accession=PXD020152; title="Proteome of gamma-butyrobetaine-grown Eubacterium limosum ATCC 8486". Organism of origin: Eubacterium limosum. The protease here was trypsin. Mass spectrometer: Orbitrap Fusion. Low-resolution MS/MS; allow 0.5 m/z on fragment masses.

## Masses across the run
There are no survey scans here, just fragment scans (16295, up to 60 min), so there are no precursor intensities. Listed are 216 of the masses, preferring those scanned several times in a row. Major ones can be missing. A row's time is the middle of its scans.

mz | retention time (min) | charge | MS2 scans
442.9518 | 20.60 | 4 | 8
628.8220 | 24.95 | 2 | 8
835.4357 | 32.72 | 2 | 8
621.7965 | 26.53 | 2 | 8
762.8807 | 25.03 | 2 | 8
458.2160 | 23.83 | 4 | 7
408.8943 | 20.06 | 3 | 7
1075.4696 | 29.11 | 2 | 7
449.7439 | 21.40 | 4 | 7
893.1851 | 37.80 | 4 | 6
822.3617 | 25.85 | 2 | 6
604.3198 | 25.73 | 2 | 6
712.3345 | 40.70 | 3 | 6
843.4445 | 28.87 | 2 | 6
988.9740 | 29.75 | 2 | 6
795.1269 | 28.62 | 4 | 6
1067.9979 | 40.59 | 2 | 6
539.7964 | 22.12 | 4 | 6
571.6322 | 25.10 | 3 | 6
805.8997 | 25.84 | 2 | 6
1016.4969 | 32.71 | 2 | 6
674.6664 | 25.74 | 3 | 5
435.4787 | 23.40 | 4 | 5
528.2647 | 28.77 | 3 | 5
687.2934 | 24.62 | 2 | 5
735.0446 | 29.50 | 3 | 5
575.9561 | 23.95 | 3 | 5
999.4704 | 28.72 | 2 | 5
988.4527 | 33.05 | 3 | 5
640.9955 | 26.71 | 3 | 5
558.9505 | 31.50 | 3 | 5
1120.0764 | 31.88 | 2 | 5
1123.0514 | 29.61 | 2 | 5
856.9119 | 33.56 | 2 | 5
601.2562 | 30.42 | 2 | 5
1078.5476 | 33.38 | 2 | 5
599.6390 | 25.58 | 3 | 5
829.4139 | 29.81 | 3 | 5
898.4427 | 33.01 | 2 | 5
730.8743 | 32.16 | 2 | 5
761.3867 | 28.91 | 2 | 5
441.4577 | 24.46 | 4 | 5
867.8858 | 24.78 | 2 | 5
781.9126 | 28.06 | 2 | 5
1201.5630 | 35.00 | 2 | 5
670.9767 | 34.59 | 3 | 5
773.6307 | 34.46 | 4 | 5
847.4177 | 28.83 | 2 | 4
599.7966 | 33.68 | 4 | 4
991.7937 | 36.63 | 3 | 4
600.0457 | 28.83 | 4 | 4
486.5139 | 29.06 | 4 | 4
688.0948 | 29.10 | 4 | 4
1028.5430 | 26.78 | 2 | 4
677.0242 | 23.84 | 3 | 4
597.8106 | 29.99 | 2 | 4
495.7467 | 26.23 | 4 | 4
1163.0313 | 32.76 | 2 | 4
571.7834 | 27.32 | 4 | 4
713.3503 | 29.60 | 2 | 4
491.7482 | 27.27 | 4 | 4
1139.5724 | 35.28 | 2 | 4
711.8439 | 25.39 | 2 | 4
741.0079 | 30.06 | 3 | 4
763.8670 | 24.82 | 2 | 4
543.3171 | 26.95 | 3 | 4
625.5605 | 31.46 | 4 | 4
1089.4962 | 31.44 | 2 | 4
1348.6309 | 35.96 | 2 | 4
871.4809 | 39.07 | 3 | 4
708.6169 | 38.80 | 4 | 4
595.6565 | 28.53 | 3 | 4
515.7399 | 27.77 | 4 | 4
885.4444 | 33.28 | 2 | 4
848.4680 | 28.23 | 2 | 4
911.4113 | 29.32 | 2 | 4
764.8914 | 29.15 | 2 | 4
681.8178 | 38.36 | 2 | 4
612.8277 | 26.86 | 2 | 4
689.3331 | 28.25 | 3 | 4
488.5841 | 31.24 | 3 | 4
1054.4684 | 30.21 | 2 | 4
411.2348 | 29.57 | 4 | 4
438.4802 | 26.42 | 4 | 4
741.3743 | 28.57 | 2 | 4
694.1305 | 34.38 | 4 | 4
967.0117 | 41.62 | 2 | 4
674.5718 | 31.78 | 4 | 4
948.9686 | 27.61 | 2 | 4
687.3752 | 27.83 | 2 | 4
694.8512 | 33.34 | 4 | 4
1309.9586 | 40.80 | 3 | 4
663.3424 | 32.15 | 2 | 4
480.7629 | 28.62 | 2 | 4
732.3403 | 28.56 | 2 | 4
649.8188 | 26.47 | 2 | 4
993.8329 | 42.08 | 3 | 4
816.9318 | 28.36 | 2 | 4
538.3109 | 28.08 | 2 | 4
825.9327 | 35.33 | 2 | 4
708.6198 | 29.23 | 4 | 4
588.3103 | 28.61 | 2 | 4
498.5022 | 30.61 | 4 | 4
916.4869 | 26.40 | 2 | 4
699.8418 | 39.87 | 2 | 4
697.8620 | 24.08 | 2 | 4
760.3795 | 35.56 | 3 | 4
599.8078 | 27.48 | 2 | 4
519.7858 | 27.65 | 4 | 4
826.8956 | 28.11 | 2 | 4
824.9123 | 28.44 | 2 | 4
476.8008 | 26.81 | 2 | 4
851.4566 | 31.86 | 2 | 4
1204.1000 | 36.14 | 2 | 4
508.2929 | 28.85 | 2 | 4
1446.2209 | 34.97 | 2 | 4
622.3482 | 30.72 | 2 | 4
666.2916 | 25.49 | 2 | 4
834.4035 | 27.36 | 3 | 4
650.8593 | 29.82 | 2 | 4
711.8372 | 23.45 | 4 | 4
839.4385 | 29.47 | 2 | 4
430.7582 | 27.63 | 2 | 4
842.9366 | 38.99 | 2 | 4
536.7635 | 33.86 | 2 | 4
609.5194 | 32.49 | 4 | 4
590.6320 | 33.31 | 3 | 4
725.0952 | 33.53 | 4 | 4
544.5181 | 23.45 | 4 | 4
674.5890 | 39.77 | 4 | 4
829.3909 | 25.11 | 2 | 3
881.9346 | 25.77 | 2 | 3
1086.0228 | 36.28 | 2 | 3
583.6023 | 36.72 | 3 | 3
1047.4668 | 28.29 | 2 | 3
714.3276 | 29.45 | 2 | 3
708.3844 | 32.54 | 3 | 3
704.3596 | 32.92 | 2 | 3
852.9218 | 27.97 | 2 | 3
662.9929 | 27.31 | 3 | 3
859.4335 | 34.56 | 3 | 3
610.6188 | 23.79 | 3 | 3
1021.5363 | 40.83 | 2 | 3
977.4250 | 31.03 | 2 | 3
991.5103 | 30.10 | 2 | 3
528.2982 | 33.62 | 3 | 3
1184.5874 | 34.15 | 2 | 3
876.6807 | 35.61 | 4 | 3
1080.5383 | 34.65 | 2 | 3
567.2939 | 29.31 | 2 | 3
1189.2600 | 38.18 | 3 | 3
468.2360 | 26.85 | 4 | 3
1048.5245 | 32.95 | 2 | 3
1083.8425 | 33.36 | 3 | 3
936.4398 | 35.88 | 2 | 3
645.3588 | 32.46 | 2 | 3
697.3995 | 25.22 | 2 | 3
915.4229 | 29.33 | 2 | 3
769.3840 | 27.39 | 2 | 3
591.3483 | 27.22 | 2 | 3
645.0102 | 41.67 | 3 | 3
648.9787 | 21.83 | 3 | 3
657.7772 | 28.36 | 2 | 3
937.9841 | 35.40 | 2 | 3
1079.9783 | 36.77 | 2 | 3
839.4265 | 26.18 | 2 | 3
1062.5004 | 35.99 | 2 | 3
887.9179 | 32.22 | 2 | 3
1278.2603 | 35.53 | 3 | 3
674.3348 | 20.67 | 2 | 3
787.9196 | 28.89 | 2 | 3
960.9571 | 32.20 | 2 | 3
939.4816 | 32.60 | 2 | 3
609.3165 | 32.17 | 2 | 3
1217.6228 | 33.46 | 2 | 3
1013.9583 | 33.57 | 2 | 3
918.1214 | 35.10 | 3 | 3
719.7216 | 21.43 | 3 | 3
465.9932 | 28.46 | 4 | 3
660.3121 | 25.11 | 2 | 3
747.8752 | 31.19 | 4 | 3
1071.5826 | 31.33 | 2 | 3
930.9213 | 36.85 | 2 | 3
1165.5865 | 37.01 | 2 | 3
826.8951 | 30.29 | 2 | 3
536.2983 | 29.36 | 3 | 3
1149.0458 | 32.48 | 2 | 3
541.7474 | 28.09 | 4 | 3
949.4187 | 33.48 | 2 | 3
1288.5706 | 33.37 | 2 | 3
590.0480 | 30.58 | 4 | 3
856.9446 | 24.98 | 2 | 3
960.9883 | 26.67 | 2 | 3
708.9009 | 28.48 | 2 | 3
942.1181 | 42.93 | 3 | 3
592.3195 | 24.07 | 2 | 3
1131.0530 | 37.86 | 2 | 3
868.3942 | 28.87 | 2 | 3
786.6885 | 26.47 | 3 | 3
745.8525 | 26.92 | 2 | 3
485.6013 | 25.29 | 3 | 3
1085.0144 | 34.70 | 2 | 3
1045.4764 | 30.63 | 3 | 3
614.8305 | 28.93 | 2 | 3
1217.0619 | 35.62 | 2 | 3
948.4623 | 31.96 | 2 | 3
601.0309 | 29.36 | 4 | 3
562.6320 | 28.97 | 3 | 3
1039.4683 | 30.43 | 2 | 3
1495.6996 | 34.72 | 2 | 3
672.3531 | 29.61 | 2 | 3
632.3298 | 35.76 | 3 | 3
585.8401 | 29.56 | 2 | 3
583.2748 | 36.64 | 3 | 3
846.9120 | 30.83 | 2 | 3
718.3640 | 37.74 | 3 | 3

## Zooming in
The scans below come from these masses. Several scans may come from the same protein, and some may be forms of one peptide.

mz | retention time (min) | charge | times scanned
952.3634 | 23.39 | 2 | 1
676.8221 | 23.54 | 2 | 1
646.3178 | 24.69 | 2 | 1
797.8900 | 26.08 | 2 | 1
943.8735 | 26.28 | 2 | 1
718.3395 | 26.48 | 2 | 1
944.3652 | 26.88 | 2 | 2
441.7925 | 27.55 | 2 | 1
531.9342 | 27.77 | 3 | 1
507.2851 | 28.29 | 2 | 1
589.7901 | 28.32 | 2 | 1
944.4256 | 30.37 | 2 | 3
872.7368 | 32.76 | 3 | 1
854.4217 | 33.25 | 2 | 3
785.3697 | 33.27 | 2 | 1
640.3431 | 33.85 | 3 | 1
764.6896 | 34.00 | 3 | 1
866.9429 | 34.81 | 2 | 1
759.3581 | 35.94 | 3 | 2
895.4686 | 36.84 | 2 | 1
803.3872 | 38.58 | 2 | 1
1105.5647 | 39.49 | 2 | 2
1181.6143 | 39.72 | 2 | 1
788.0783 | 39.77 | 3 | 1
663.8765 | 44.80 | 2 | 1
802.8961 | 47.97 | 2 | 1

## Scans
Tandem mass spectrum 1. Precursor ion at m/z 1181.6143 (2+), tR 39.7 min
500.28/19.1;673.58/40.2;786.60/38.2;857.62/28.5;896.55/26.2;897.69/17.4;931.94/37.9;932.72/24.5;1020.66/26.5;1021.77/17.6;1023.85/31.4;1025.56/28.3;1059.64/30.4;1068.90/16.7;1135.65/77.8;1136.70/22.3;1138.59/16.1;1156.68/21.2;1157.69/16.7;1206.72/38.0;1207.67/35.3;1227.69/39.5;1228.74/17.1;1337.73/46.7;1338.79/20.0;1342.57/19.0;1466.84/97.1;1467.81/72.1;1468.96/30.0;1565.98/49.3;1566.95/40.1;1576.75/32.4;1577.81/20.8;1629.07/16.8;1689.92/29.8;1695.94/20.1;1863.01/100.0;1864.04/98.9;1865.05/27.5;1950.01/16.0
Fragment matches:
ion	m/z
y7	673.58
y8	786.60
y9	857.62
y10	1020.66
y11	1135.65
y12	1206.72
y13	1337.73
y14	1466.84
y15	1565.98
y18	1863.01
y18(2+)	931.94
y19	1950.01
y21(2+)	1068.90
b5	500.28
b9	896.55
b10	1025.56
b11	1156.68
b12	1227.69
b13	1342.57
b15	1576.75
b16	1689.92
b11-18	1138.59
b9 iso1	897.69
y10 iso1	1021.77
y11 iso1	1136.70
b11 iso1	1157.69
y12 iso1	1207.67
b12 iso1	1228.74
y13 iso1	1338.79
y14 iso1	1467.81
y15 iso1	1566.95
b15 iso1	1577.81
y18 iso1	1864.04
Ranked matches:
1. IIDASPAEVEMADYAISGLVAVK (confident, 99%)
Source protein: UDP-glucose 6-dehydrogenase (B2M23_05955, A0AAC9W2K0)

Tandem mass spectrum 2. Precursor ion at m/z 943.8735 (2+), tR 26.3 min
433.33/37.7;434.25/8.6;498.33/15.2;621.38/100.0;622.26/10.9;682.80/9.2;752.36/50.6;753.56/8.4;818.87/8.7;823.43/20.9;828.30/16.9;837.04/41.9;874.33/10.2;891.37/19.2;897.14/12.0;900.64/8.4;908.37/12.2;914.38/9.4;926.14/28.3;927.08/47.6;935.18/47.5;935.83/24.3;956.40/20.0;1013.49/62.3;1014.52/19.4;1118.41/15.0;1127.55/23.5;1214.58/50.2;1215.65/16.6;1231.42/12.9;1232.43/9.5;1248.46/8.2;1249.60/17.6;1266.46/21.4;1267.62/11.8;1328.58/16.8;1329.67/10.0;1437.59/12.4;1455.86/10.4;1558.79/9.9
Fragment matches:
ion	m/z
y5	433.33
y7	621.38
y8	752.36
y10	956.40
y11	1013.49
y12	1127.55
y13	1214.58
y14	1328.58
y16	1558.79
y17(2+)	837.04
b8	874.33
b12	1266.46
y11-18(2+)	498.33
b9-17	914.38
b11-17	1118.41
b12-18	1248.46
b14-17	1437.59
p-18(2+)	935.18
y5 iso1	434.25
y7 iso1	622.26
y8 iso1	753.56
y11 iso1	1014.52
y13 iso1	1215.65
b12 iso1	1267.62
y14 iso1	1329.67
Ranked matches:
1. VDNDDNSNGGFMGMGGGSR (confident, 99%)
Source protein: Alkaline-shock protein (B2M23_01000, A0AAC9W1M5)

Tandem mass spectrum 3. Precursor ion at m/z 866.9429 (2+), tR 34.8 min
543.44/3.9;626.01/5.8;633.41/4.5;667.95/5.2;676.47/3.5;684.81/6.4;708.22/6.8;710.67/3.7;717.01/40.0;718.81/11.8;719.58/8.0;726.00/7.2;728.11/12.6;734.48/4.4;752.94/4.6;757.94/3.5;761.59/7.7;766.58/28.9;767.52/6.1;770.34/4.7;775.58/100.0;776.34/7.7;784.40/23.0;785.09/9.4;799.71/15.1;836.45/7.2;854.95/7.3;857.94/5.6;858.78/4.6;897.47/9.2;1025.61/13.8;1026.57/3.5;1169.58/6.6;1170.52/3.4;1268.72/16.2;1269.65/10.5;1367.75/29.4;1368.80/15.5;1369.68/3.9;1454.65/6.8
Fragment matches:
ion	m/z
y8	836.45
b6	734.48
b7	897.47
b8	1025.61
b10	1169.58
b11	1268.72
b12	1367.75
b13	1454.65
b13(2+)	728.11
b14(2+)	784.40
b14-18(2+)	775.58
p-18(2+)	857.94
b8 iso1	1026.57
b10 iso1	1170.52
b11 iso1	1269.65
b12 iso1	1368.80
Ranked matches:
1. KFIEDTYQGSVVSIF (confident, 99%)
Source protein: Lipoprotein (B2M23_12520, A0AAC9QV52)

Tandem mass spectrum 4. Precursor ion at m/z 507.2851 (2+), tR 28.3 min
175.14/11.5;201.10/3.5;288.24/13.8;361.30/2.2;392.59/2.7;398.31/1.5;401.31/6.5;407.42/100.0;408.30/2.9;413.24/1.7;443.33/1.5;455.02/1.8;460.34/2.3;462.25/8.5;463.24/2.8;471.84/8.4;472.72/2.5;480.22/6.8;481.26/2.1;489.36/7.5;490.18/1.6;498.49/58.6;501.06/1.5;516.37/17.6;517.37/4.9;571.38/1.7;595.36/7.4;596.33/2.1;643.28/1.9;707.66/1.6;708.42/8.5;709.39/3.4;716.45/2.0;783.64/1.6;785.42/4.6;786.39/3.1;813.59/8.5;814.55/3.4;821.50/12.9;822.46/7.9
Fragment matches:
ion	m/z
y1	175.14
y2	288.24
y3	401.31
y4	516.37
y6	716.45
y7	813.59
y7(2+)	407.42
b2	201.10
b5-18	480.22
b6-18	595.36
b7-18	708.42
b8-18	821.50
p-18(2+)	498.49
y4 iso1	517.37
y7 iso1	814.55
Ranked matches:
1. EAPSLDIIR (confident, 99%)
Source protein: UDP-glucose 6-dehydrogenase (B2M23_05955, A0AAC9W2K0)

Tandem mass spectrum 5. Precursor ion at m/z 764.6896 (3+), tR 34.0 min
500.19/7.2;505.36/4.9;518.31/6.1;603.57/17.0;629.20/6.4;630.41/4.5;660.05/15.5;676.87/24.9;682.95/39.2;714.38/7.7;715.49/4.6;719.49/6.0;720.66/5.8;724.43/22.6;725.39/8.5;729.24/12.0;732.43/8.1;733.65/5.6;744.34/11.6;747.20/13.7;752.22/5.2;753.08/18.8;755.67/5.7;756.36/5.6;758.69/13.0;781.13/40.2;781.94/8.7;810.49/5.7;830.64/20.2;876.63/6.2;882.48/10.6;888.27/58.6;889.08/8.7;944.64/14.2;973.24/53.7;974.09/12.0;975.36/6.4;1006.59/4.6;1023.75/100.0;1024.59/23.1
Fragment matches:
ion	m/z
y10(2+)	603.57
y11(2+)	660.05
y12(2+)	724.43
y13(2+)	781.13
y14(2+)	830.64
y15(2+)	888.27
y17(2+)	973.24
y18(2+)	1023.75
y18(3+)	682.95
b5	518.31
b7	732.43
b7-18	714.38
y8 or y16(2+)	944.64
b7-18 iso1	715.49
Ranked matches:
1. DMTGLDVIEINM(ox)HVDDVMTK (possible, 45%)
2. DMTGLDVIEINMHVDDVM(ox)TK (possible, 45%)
Source protein: Alkaline-shock protein (B2M23_01000, A0AAC9W1M5)

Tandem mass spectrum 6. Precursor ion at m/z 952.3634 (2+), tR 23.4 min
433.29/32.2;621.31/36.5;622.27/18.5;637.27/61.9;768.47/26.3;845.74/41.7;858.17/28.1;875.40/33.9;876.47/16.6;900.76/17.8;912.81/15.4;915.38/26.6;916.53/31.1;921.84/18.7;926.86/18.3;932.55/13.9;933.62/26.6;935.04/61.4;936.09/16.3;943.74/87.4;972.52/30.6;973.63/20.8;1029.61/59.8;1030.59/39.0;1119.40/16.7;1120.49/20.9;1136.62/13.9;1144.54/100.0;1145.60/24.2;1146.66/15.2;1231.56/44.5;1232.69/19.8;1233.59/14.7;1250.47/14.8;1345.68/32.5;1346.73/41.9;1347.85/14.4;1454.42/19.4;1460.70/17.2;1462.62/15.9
Against scan 2, this peptide measures about 16.98 Da heavier. Recurring here: scan 2's y5. Moved by the same mass, divided by the ion's charge: scan 2's y12 to 1144.54, y13 to 1231.56, y14 to 1345.68, y17(2+) to 845.74.
Fragment matches:
ion	m/z
y5	433.29
y7	637.27
y8	768.47
y10	972.52
y11	1029.61
y12	1144.54
y13	1231.56
y14	1345.68
y15	1460.70
y17(2+)	845.74
b8	875.40
b9	932.55
b11	1136.62
b8-17	858.17
b11-17	1119.40
b12-17	1250.47
b14-17	1454.42
y9 or b9-17	915.38
p-18(2+)	943.74
b8 iso1	876.47
y10 iso1	973.63
y11 iso1	1030.59
y12 iso1	1145.60
y13 iso1	1232.69
Ranked matches:
1. VDNDDNSN(deam)GGFMGM(ox)GGGSR (likely, 70%)
2. VDNDDNSN(deam)GGFM(ox)GMGGGSR (unlikely, 30%)
Source protein: Alkaline-shock protein (B2M23_01000, A0AAC9W1M5)

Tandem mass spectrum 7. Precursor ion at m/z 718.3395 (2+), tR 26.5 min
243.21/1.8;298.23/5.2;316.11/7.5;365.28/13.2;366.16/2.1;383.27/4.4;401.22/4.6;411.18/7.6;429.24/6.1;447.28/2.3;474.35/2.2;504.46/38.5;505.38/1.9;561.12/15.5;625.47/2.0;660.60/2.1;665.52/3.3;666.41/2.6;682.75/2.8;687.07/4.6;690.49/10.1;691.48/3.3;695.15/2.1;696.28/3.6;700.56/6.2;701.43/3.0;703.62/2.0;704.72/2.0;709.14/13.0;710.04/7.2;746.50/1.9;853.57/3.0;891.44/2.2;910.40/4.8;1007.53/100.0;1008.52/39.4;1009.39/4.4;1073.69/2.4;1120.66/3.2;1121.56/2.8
Fragment matches:
ion	m/z
y4	474.35
y6	690.49
y7	853.57
y8	910.40
y9	1007.53
y9(2+)	504.46
y10	1120.66
b3	316.11
b4	429.24
b7	746.50
b3-18	298.23
b4-18	411.18
a4	401.22
y10(2+) or y5	561.12
p-18(2+)	709.14
y6 iso1	691.48
y9 iso1	1008.52
y10 iso1	1121.56
Ranked matches:
1. EGELPGYESGLER (confident, 99%)
Source protein: UDP-glucose 6-dehydrogenase (B2M23_05955, A0AAC9W2K0)

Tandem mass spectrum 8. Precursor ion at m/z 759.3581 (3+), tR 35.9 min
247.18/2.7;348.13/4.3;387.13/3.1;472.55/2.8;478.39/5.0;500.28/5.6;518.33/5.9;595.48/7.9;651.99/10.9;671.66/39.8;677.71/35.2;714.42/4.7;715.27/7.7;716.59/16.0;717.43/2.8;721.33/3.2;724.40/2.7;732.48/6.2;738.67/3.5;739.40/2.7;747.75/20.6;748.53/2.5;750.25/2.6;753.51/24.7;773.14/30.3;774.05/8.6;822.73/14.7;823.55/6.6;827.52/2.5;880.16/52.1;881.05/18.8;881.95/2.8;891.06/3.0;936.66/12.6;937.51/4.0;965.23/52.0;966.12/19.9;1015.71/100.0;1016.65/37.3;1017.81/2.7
Fragment matches:
ion	m/z
y4	478.39
y10(2+)	595.48
y11(2+)	651.99
y12(2+)	716.59
y13(2+)	773.14
y14(2+)	822.73
y15(2+)	880.16
y16(2+)	936.66
y17(2+)	965.23
y18(2+)	1015.71
y18(3+)	677.71
b2	247.18
b3	348.13
b5	518.33
b7	732.48
b4-18	387.13
b5-18	500.28
b7-18	714.42
b8-18	827.52
b16-18(2+)	891.06
p-18(3+)	753.51
Ranked matches:
1. DMTGLDVIEINMHVDDVMTK (confident, 99%)
Source protein: Alkaline-shock protein (B2M23_01000, A0AAC9W1M5)

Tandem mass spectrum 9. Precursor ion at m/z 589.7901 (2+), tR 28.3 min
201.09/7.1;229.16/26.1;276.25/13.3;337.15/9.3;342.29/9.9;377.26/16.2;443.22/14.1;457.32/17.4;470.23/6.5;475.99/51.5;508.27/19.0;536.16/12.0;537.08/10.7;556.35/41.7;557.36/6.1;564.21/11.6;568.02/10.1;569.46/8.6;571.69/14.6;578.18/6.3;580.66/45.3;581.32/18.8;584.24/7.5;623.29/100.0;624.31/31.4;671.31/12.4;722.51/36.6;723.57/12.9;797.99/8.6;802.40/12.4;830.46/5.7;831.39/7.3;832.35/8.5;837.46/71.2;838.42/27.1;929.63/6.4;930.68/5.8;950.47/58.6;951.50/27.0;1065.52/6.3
Fragment matches:
ion	m/z
y2	276.25
y3	377.26
y4	508.27
y5	623.29
y6	722.51
y7	837.46
y8	950.47
y8(2+)	475.99
y9	1065.52
b2	229.16
b3	342.29
b4	457.32
b5	556.35
b6	671.31
b7	802.40
a2	201.09
p-18(2+)	580.66
b5 iso1	557.36
y5 iso1	624.31
y6 iso1	723.57
y7 iso1	838.42
y8 iso1	951.50
Ranked matches:
1. LDIDVDMTTR (confident, 99%)
Source protein: UDP-glucose 6-dehydrogenase (B2M23_05955, A0AAC9W2K0)

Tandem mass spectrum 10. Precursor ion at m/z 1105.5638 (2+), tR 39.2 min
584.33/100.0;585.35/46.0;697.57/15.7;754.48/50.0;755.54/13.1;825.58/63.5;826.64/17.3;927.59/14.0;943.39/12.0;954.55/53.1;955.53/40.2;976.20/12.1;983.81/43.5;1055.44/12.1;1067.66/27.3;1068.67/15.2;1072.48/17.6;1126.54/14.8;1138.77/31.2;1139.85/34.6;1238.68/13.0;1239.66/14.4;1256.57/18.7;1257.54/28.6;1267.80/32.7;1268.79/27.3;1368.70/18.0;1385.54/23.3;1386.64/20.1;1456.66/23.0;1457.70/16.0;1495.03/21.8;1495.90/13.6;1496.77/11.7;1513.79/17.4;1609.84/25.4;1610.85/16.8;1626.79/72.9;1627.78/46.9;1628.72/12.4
Fragment matches: none made
Ranked matches: no reliable match

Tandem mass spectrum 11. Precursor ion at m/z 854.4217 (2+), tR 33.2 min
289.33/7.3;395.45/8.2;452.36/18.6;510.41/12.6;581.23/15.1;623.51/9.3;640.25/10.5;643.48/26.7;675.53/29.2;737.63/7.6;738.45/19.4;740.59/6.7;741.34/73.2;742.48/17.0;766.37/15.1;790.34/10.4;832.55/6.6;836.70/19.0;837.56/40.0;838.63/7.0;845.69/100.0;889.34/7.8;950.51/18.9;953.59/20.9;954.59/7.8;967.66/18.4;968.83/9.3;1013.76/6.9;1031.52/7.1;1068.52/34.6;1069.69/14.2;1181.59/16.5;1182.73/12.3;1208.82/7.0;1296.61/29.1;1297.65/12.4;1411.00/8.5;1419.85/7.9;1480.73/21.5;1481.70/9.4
Fragment matches:
ion	m/z
y2	289.33
y3	452.36
y4	581.23
y5	741.34
y7	953.59
y8	1068.52
y9	1181.59
y10	1296.61
y12	1480.73
y13(2+)	790.34
b6	640.25
b9	967.66
b12	1419.85
b5-17	510.41
b6-17	623.51
b7-17	738.45
b8-17	837.56
b9-17	950.51
p-18(2+)	845.69
y5 iso1	742.48
b8-17 iso1	838.63
y7 iso1	954.59
b9 iso1	968.83
y8 iso1	1069.69
y9 iso1	1182.73
y10 iso1	1297.65
y12 iso1	1481.70
Ranked matches:
1. QVALDLDVIC(cam)EYNR (confident, 99%)
Source protein: Alkaline-shock protein (B2M23_01000, A0AAC9W1M5)

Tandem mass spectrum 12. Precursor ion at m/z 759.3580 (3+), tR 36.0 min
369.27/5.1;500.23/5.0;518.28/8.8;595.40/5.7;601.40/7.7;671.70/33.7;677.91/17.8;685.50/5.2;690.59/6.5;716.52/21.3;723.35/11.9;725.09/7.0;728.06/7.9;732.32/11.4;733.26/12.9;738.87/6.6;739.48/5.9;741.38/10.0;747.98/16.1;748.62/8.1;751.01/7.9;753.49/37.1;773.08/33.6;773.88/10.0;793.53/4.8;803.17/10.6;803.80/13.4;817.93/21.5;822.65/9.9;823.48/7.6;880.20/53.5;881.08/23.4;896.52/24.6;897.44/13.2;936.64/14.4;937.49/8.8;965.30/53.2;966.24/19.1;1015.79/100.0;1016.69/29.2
The same precursor as scan 8 and at about the same time. Shared peaks include scan 8's y10(2+), y12(2+), y13(2+), y14(2+), y15(2+), y16(2+), y17(2+) and y18(2+).
Fragment matches:
ion	m/z
y10(2+)	595.40
y12(2+)	716.52
y13(2+)	773.08
y14(2+)	822.65
y15(2+)	880.20
y16(2+)	936.64
y17(2+)	965.30
y18(2+)	1015.79
b5	518.28
b7	732.32
b11(2+)	601.40
b5-18	500.23
p-18(3+)	753.49
Ranked matches:
1. DMTGLDVIEINMHVDDVMTK (probable, 90%)
Source protein: Alkaline-shock protein (B2M23_01000, A0AAC9W1M5)

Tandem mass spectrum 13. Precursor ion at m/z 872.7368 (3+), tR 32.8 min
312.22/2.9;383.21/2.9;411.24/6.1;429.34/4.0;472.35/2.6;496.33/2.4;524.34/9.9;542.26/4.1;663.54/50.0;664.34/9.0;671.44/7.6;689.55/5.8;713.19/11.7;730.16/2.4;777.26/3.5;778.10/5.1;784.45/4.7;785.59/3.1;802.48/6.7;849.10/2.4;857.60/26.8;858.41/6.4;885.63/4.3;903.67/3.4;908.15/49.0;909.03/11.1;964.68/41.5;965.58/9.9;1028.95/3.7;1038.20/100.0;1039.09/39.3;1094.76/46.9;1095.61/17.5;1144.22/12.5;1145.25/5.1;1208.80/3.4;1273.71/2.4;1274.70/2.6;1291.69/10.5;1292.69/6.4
Fragment matches:
ion	m/z
y4	472.35
y11(2+)	663.54
y12(2+)	713.19
y13(2+)	777.26
y14(2+)	857.60
y15(2+)	908.15
y16(2+)	964.68
y17(2+)	1038.20
y18(2+)	1094.76
y18(3+)	730.16
y19(2+)	1144.22
y20(2+)	1208.80
b4	429.34
b5	542.26
b6	689.55
b7	802.48
b8	903.67
b11	1291.69
b3-18	312.22
b4-18	411.24
b5-18	524.34
b6-18	671.44
b7-18	784.45
b8-18	885.63
b11-18	1273.71
b7-18 iso1	785.59
b11 iso1	1292.69
Ranked matches:
1. EAEVIFITC(cam)EVPEDDEHMPSLR (confident, 99%)
Source protein: UDP-glucose 6-dehydrogenase (B2M23_05955, A0AAC9W2K0)

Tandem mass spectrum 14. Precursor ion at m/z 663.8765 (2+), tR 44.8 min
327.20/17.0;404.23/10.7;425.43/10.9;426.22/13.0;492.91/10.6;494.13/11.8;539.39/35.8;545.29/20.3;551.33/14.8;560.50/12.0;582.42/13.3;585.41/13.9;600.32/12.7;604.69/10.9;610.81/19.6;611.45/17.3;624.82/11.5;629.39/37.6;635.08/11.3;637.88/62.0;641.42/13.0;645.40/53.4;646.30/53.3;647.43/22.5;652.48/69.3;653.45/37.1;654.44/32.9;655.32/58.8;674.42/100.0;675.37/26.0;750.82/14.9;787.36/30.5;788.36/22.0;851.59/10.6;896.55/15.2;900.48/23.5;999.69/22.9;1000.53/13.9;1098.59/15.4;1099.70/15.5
Fragment matches: none made
Ranked matches: unidentified

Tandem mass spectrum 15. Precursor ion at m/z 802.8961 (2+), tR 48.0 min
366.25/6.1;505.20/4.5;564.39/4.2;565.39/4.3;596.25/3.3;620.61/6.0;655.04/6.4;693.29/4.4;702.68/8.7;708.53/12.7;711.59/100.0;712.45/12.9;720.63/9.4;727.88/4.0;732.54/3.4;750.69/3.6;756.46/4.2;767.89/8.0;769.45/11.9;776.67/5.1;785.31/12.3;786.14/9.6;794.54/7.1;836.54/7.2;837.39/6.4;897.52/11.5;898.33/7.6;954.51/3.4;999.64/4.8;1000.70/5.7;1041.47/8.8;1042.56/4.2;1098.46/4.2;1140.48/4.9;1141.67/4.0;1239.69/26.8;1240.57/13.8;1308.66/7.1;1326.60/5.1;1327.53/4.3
Against scan 3, the neutral mass is about 128.09 Da lighter. Recurring here: scan 3's y8. Moved by the same mass: scan 3's b7 to 769.45 (b6 here), b8 to 897.52 (b7 here), b10 to 1041.47 (b9 here), b11 to 1140.48 (b10 here), b12 to 1239.69 (b11 here).
Fragment matches:
ion	m/z
y3	366.25
y5	564.39
y7	708.53
y8	836.54
y9	999.64
b4	505.20
b6	769.45
b7	897.52
b8	954.51
b9	1041.47
b10	1140.48
b11	1239.69
b12-18	1308.66
b7 iso1	898.33
b9 iso1	1042.56
b10 iso1	1141.67
b11 iso1	1240.57
Ranked matches:
1. FIEDTYQGSVVSIF (confident, 99%)
Source protein: Lipoprotein (B2M23_12520, A0AAC9QV52)

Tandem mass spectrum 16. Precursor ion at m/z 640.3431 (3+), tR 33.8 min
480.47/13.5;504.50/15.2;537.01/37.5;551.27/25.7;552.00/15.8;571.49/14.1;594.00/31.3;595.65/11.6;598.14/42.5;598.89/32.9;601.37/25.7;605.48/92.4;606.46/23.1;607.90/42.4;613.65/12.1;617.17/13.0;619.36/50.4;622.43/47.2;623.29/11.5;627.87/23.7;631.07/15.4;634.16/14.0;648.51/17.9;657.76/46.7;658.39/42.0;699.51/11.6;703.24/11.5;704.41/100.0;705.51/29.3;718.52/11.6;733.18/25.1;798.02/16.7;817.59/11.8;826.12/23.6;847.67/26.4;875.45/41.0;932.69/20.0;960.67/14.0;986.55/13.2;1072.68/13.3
Fragment matches: none made
Ranked matches: not identified

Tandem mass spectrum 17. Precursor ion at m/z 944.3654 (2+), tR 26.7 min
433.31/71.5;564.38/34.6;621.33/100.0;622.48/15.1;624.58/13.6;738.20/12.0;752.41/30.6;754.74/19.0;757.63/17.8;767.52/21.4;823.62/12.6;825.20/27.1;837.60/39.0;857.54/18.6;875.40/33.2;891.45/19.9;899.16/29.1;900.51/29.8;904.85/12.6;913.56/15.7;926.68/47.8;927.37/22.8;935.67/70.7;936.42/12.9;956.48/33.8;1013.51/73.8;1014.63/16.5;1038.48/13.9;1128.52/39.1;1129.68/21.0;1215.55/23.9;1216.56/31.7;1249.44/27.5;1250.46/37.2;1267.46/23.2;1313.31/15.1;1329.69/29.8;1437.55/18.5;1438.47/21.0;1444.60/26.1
Against scan 2, the neutral mass is about 0.98 Da heavier. Recurring here: scan 2's y5, y7, y8, y10 and y11.
Fragment matches:
ion	m/z
y5	433.31
y6	564.38
y7	621.33
y8	752.41
y10	956.48
y11	1013.51
y12	1128.52
y13	1215.55
y14	1329.69
y15	1444.60
y17(2+)	837.60
b8	875.40
b12	1267.46
b12-18	1249.44
b12-17	1250.46
b14-18	1437.55
b14-17	1438.47
p-18(2+)	935.67
y7 iso1	622.48
y11 iso1	1014.63
y12 iso1	1129.68
Ranked matches:
1. VDNDDNSN(deam)GGFMGMGGGSR (confident, 99%)
Source protein: Alkaline-shock protein (B2M23_01000, A0AAC9W1M5)

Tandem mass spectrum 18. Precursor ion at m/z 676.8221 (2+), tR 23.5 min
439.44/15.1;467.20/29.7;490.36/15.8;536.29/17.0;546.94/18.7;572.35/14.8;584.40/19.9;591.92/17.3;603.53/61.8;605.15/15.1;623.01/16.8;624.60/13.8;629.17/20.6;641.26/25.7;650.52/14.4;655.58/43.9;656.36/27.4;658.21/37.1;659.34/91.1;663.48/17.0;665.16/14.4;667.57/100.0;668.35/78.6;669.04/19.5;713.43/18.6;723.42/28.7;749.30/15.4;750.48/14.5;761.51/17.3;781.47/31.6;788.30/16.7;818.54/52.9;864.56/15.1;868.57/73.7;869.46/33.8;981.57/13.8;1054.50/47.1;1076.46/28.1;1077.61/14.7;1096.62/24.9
Fragment matches:
ion	m/z
y7	781.47
y8	868.57
y10	1054.50
y11(2+)	584.40
b6	572.35
y4-18	490.36
b5-18	467.20
p-18(2+)	667.57
y8 iso1	869.46
Ranked matches:
1. ANISVSGESMTEK (confident, 99%)
Source protein: Anaerobic ribonucleoside triphosphate reductase (B2M23_08280, A0AAC9QTS1)

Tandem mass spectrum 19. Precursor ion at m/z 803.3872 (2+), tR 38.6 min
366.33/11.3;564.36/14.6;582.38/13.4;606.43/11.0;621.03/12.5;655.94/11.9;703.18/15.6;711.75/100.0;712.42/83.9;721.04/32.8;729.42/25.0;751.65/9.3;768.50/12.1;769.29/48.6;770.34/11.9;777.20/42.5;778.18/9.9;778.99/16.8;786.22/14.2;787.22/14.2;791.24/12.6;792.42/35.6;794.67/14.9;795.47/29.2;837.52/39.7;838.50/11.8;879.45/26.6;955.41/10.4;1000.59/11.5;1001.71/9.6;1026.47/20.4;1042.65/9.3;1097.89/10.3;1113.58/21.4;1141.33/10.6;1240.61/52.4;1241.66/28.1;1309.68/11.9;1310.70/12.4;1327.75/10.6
Relative to scan 15, this peptide measures about 0.98 Da heavier. The peaks in common include that scan's b6, y3 and y5.
Fragment matches:
ion	m/z
y3	366.33
y5	564.36
y8	837.52
y9	1000.59
b5	606.43
b6	769.29
b8	955.41
b9	1042.65
b10	1141.33
b11	1240.61
b12	1327.75
b12-18	1309.68
b12-17	1310.70
a10	1113.58
p-18(2+)	794.67
b6 iso1	770.34
y8 iso1	838.50
b11 iso1	1241.66
Ranked matches:
1. FIEDTYQ(deam)GSVVSIF (probable, 90%)
Source protein: Lipoprotein (B2M23_12520, A0AAC9QV52)

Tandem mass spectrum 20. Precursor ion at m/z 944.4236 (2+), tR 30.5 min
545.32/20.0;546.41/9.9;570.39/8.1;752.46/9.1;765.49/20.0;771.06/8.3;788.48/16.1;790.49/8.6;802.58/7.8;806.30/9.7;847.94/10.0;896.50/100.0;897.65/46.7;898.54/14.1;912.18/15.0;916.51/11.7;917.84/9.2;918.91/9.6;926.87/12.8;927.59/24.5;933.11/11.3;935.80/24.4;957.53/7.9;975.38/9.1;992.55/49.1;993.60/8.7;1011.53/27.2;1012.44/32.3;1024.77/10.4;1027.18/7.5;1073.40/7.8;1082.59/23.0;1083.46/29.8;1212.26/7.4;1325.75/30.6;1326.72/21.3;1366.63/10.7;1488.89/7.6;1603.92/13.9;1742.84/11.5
Fragment matches:
ion	m/z
y7	896.50
y8	1011.53
y9	1082.59
y11	1325.75
y12	1488.89
b7	806.30
b9	992.55
b12	1366.63
b5-18	545.32
b7-18	788.48
b9-17	975.38
p-18(2+)	935.80
y7 iso1	897.65
b9 iso1	993.60
y11 iso1	1326.72
Ranked matches:
1. EGVNYNEADPNYDLFK (probable, 90%)
Source protein: Anaerobic ribonucleoside triphosphate reductase (B2M23_08280, A0AAC9QTS1)

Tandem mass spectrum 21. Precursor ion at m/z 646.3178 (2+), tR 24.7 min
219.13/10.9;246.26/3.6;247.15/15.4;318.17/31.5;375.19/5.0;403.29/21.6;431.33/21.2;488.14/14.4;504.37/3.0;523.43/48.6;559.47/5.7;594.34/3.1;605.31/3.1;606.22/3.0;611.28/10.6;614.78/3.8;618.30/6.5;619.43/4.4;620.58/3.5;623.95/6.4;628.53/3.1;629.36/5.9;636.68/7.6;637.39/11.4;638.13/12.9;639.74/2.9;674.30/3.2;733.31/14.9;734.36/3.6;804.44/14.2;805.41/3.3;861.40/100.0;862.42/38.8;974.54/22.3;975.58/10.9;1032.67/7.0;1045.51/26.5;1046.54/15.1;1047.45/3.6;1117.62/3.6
Fragment matches:
ion	m/z
y2	246.26
y3	375.19
y4	504.37
y5	618.30
y6	733.31
y7	804.44
y8	861.40
y9	974.54
y10	1045.51
y10(2+)	523.43
b2	247.15
b3	318.17
b6	559.47
b7	674.30
b10	1046.54
b11	1117.62
a2	219.13
a4	403.29
b4 or y8(2+)	431.33
b5 or y9(2+)	488.14
p-18(2+)	637.39
p-17(2+)	638.13
y6 iso1	734.36
y7 iso1	805.41
y8 iso1	862.42
y9 iso1	975.58
b10 iso1	1047.45
Ranked matches:
1. FVAIGADNEEAR (confident, 99%)
Source protein: UDP-glucose 6-dehydrogenase (B2M23_05955, A0AAC9W2K0)

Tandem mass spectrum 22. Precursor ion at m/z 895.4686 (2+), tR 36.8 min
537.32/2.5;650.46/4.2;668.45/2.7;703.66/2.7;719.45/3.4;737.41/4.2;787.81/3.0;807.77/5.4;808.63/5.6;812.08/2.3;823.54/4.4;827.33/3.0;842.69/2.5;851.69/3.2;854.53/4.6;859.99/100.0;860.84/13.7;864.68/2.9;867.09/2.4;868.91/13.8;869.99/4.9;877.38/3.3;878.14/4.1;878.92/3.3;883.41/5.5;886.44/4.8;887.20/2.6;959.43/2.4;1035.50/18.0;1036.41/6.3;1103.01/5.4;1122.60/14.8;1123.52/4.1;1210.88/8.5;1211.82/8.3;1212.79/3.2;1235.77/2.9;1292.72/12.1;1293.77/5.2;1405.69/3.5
Fragment matches:
ion	m/z
y7	823.54
y9	1035.50
y10	1122.60
y11	1235.77
y12	1292.72
y13	1405.69
y13(2+)	703.66
b7	668.45
b6-18	537.32
b7-18	650.46
b8-18	737.41
y9 iso1	1036.41
y10 iso1	1123.52
y12 iso1	1293.77
Ranked matches:
1. TIGILGLSPDFGTDDLR (probable, 90%)
Source protein: UDP-glucose 6-dehydrogenase (B2M23_05955, A0AAC9W2K0)

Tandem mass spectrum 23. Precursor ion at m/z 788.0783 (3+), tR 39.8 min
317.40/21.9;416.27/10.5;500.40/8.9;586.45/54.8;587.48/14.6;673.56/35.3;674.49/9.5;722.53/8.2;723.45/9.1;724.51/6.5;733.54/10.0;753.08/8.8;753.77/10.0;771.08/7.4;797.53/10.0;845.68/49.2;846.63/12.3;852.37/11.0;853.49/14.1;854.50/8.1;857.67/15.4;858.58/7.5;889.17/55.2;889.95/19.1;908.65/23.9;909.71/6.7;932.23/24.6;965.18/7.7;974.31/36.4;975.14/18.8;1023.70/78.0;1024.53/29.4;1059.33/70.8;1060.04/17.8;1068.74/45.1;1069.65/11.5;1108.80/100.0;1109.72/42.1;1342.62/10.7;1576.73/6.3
Same neutral mass as scan 1, in a different charge state and at about the same time. Shared peaks include scan 1's b5, b13, b15, y7, y9, y18(2+) and y21(2+).
Fragment matches:
ion	m/z
y3	317.40
y4	416.27
y6	586.45
y7	673.56
y9	857.67
y18(2+)	932.23
y21(2+)	1068.74
b5	500.40
b8	797.53
b13	1342.62
b14(2+)	753.77
b15	1576.73
b16(2+)	845.68
b17(2+)	889.17
b19(2+)	974.31
b20(2+)	1023.70
b21(2+)	1059.33
b22(2+)	1108.80
b18-18(2+)	908.65
b19-18(2+)	965.18
y6 iso1	587.48
y7 iso1	674.49
y9 iso1	858.58
Ranked matches:
1. IIDASPAEVEMADYAISGLVAVK (confident, 99%)
Source protein: UDP-glucose 6-dehydrogenase (B2M23_05955, A0AAC9W2K0)

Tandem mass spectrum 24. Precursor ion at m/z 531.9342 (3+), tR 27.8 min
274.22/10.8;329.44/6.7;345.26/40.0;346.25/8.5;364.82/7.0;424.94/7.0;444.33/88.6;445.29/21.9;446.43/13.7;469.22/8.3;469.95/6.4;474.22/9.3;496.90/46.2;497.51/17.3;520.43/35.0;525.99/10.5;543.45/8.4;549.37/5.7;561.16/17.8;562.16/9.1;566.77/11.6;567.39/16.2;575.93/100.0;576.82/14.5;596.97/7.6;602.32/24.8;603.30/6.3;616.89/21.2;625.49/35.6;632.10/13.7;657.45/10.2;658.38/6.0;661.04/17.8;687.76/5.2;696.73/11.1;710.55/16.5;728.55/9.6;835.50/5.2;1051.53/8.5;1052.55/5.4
Fragment matches:
ion	m/z
y2	274.22
y3	345.26
y4	444.33
y5	543.45
y6	657.45
y6(2+)	329.44
y7	728.55
y7(2+)	364.82
y9(2+)	496.90
y10(2+)	561.16
y12(2+)	632.10
y13(2+)	696.73
b5	474.22
b6	602.32
b9(2+)	469.22
b10	1051.53
b11(2+)	575.93
b12(2+)	625.49
b13(2+)	661.04
b14(2+)	710.55
b8-18(2+)	424.94
b11-18(2+)	566.77
y4 iso1	445.29
b6 iso1	603.30
b10 iso1	1052.55
Ranked matches:
1. DSEAAQTYANVVAVR (confident, 99%)
Source protein: Lipoprotein (B2M23_12520, A0AAC9QV52)

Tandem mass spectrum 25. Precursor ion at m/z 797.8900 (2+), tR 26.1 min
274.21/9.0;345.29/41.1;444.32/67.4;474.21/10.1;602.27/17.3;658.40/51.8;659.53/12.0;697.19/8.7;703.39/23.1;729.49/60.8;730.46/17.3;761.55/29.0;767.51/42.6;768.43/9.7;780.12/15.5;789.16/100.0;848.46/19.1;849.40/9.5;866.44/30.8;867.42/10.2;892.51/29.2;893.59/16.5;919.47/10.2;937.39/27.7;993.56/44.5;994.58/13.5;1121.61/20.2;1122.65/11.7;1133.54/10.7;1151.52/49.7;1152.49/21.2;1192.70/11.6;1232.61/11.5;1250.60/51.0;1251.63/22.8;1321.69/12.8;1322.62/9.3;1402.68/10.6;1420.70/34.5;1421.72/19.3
Relative to scan 24, the neutral mass is about 0.98 Da heavier. The peaks in common include that scan's b5, b6, y2, y3, y4 and y13(2+).
Fragment matches:
ion	m/z
y2	274.21
y3	345.29
y4	444.32
y6	658.40
y7	729.49
y8	892.51
y9	993.56
y10	1121.61
y11	1192.70
y13(2+)	697.19
b5	474.21
b6	602.27
b7	703.39
b8	866.44
b9	937.39
b11	1151.52
b12	1250.60
b13	1321.69
b14	1420.70
b8-18	848.46
b9-18	919.47
b11-18	1133.54
b12-18	1232.61
b14-18	1402.68
p-18(2+)	789.16
y6 iso1	659.53
y7 iso1	730.46
b8 iso1	867.42
y8 iso1	893.59
y9 iso1	994.58
y10 iso1	1122.65
b11 iso1	1152.49
b12 iso1	1251.63
b13 iso1	1322.62
b14 iso1	1421.72
Ranked matches:
1. DSEAAQTYAN(deam)VVAVR (probable, 95%)
Source protein: Lipoprotein (B2M23_12520, A0AAC9QV52)

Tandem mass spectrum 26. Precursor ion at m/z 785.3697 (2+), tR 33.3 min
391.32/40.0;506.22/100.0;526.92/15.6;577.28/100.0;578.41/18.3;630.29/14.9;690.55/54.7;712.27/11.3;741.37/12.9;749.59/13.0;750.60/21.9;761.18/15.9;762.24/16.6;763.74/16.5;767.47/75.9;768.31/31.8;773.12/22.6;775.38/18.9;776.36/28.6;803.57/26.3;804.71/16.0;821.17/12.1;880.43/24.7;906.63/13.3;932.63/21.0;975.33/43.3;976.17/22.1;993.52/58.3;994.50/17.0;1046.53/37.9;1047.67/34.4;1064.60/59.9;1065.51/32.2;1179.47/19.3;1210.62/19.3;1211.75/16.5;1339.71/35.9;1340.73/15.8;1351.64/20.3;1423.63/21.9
Fragment matches:
ion	m/z
y3	391.32
y4	506.22
y5	577.28
y6	690.55
y7	803.57
y8	932.63
y10	1210.62
y11	1339.71
b6	767.47
b7	880.43
b8	993.52
b9	1064.60
b10	1179.47
b12	1423.63
b9-18	1046.53
p-18(2+)	776.36
y5 iso1	578.41
b6 iso1	768.31
y7 iso1	804.71
b8 iso1	994.50
b9 iso1	1065.51
y10 iso1	1211.75
y11 iso1	1340.73
Ranked matches:
1. TEEYDELIADPFK (confident, 99%)
Source protein: Uroporphyrinogen decarboxylase (URO-D) domain-containing protein (B2M23_12705, A0AAC9W3J2)

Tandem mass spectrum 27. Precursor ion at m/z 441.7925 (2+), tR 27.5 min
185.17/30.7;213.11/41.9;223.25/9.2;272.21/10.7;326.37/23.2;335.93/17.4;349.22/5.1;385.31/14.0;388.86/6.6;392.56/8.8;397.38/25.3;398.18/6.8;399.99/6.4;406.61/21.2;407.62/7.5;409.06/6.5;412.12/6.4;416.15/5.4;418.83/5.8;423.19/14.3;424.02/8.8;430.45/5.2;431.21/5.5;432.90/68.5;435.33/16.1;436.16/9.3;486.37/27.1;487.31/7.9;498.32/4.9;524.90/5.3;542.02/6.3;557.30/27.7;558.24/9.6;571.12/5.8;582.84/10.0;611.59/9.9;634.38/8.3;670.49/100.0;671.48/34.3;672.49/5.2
Fragment matches:
ion	m/z
y2	272.21
y3	385.31
y4	486.37
y5	557.30
y6	670.49
y6(2+)	335.93
y7(2+)	392.56
b2	213.11
b3	326.37
b4	397.38
b5	498.32
b6	611.59
a2	185.17
p-18(2+)	432.90
b4 iso1	398.18
y4 iso1	487.31
y5 iso1	558.24
y6 iso1	671.48
Ranked matches:
1. VILATIPR (confident, 99%)
Source protein: HTH deoR-type domain-containing protein (B2M23_16205, A0AAC9QWP6)

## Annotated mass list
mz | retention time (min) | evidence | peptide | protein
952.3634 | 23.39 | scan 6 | VDNDDNSN(deam)GGFMGM(ox)GGGSR (site uncertain) | Alkaline-shock protein (A0AAC9W1M5)
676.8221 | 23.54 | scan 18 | ANISVSGESMTEK | Anaerobic ribonucleoside triphosphate reductase (A0AAC9QTS1)
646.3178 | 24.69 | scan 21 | FVAIGADNEEAR | UDP-glucose 6-dehydrogenase (A0AAC9W2K0)
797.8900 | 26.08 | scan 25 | DSEAAQTYAN(deam)VVAVR | Lipoprotein (A0AAC9QV52)
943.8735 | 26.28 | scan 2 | VDNDDNSNGGFMGMGGGSR | Alkaline-shock protein (A0AAC9W1M5)
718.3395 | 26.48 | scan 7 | EGELPGYESGLER | UDP-glucose 6-dehydrogenase (A0AAC9W2K0)
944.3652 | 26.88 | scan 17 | VDNDDNSN(deam)GGFMGMGGGSR | Alkaline-shock protein (A0AAC9W1M5)
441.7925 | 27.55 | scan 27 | VILATIPR | HTH deoR-type domain-containing protein (A0AAC9QWP6)
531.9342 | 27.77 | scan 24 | DSEAAQTYANVVAVR | Lipoprotein (A0AAC9QV52)
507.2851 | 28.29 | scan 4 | EAPSLDIIR | UDP-glucose 6-dehydrogenase (A0AAC9W2K0)
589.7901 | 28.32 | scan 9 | LDIDVDMTTR | UDP-glucose 6-dehydrogenase (A0AAC9W2K0)
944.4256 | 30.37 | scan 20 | EGVNYNEADPNYDLFK | Anaerobic ribonucleoside triphosphate reductase (A0AAC9QTS1)
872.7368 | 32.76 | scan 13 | EAEVIFITC(cam)EVPEDDEHMPSLR | UDP-glucose 6-dehydrogenase (A0AAC9W2K0)
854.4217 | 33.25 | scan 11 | QVALDLDVIC(cam)EYNR | Alkaline-shock protein (A0AAC9W1M5)
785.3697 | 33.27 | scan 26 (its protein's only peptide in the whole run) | TEEYDELIADPFK | Uroporphyrinogen decarboxylase (URO-D) domain-containing protein (A0AAC9W3J2) (rests on one peptide)
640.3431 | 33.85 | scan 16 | not assigned | -
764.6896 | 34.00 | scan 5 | DMTGLDVIEINM(ox)HVDDVMTK (site uncertain) | Alkaline-shock protein (A0AAC9W1M5)
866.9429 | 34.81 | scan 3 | KFIEDTYQGSVVSIF | Lipoprotein (A0AAC9QV52)
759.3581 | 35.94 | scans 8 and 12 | DMTGLDVIEINMHVDDVMTK | Alkaline-shock protein (A0AAC9W1M5)
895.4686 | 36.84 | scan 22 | TIGILGLSPDFGTDDLR | UDP-glucose 6-dehydrogenase (A0AAC9W2K0)
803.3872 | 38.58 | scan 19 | FIEDTYQ(deam)GSVVSIF | Lipoprotein (A0AAC9QV52)
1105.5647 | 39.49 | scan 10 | not assigned | -
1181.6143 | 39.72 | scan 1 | IIDASPAEVEMADYAISGLVAVK | UDP-glucose 6-dehydrogenase (A0AAC9W2K0)
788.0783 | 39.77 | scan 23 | IIDASPAEVEMADYAISGLVAVK | UDP-glucose 6-dehydrogenase (A0AAC9W2K0)
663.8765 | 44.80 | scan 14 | not assigned | -
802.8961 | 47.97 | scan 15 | FIEDTYQGSVVSIF | Lipoprotein (A0AAC9QV52)

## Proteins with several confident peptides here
- Scans 1, 4, 7, 9, 13, 21, 22 and 23: 7 peptides of UDP-glucose 6-dehydrogenase (B2M23_05955, A0AAC9W2K0). These scans cover residues 41-53, 76-97, 170-181, 198-220, 234-243 and 317-342 of its 440 residues.
- Scans 2, 5, 6, 8, 11, 12 and 17: 3 peptides of Alkaline-shock protein (B2M23_01000, A0AAC9W1M5). These scans cover residues 86-99, 118-137 and 153-171 of its 173 residues.
- Scans 3, 15, 19, 24 and 25: 3 peptides of Lipoprotein (B2M23_12520, A0AAC9QV52). These scans cover residues 226-240 and 263-277 of its 277 residues.
- Scans 18 and 20: 2 peptides of Anaerobic ribonucleoside triphosphate reductase (B2M23_08280, A0AAC9QTS1). These scans cover residues 27-39 and 394-409 of its 774 residues.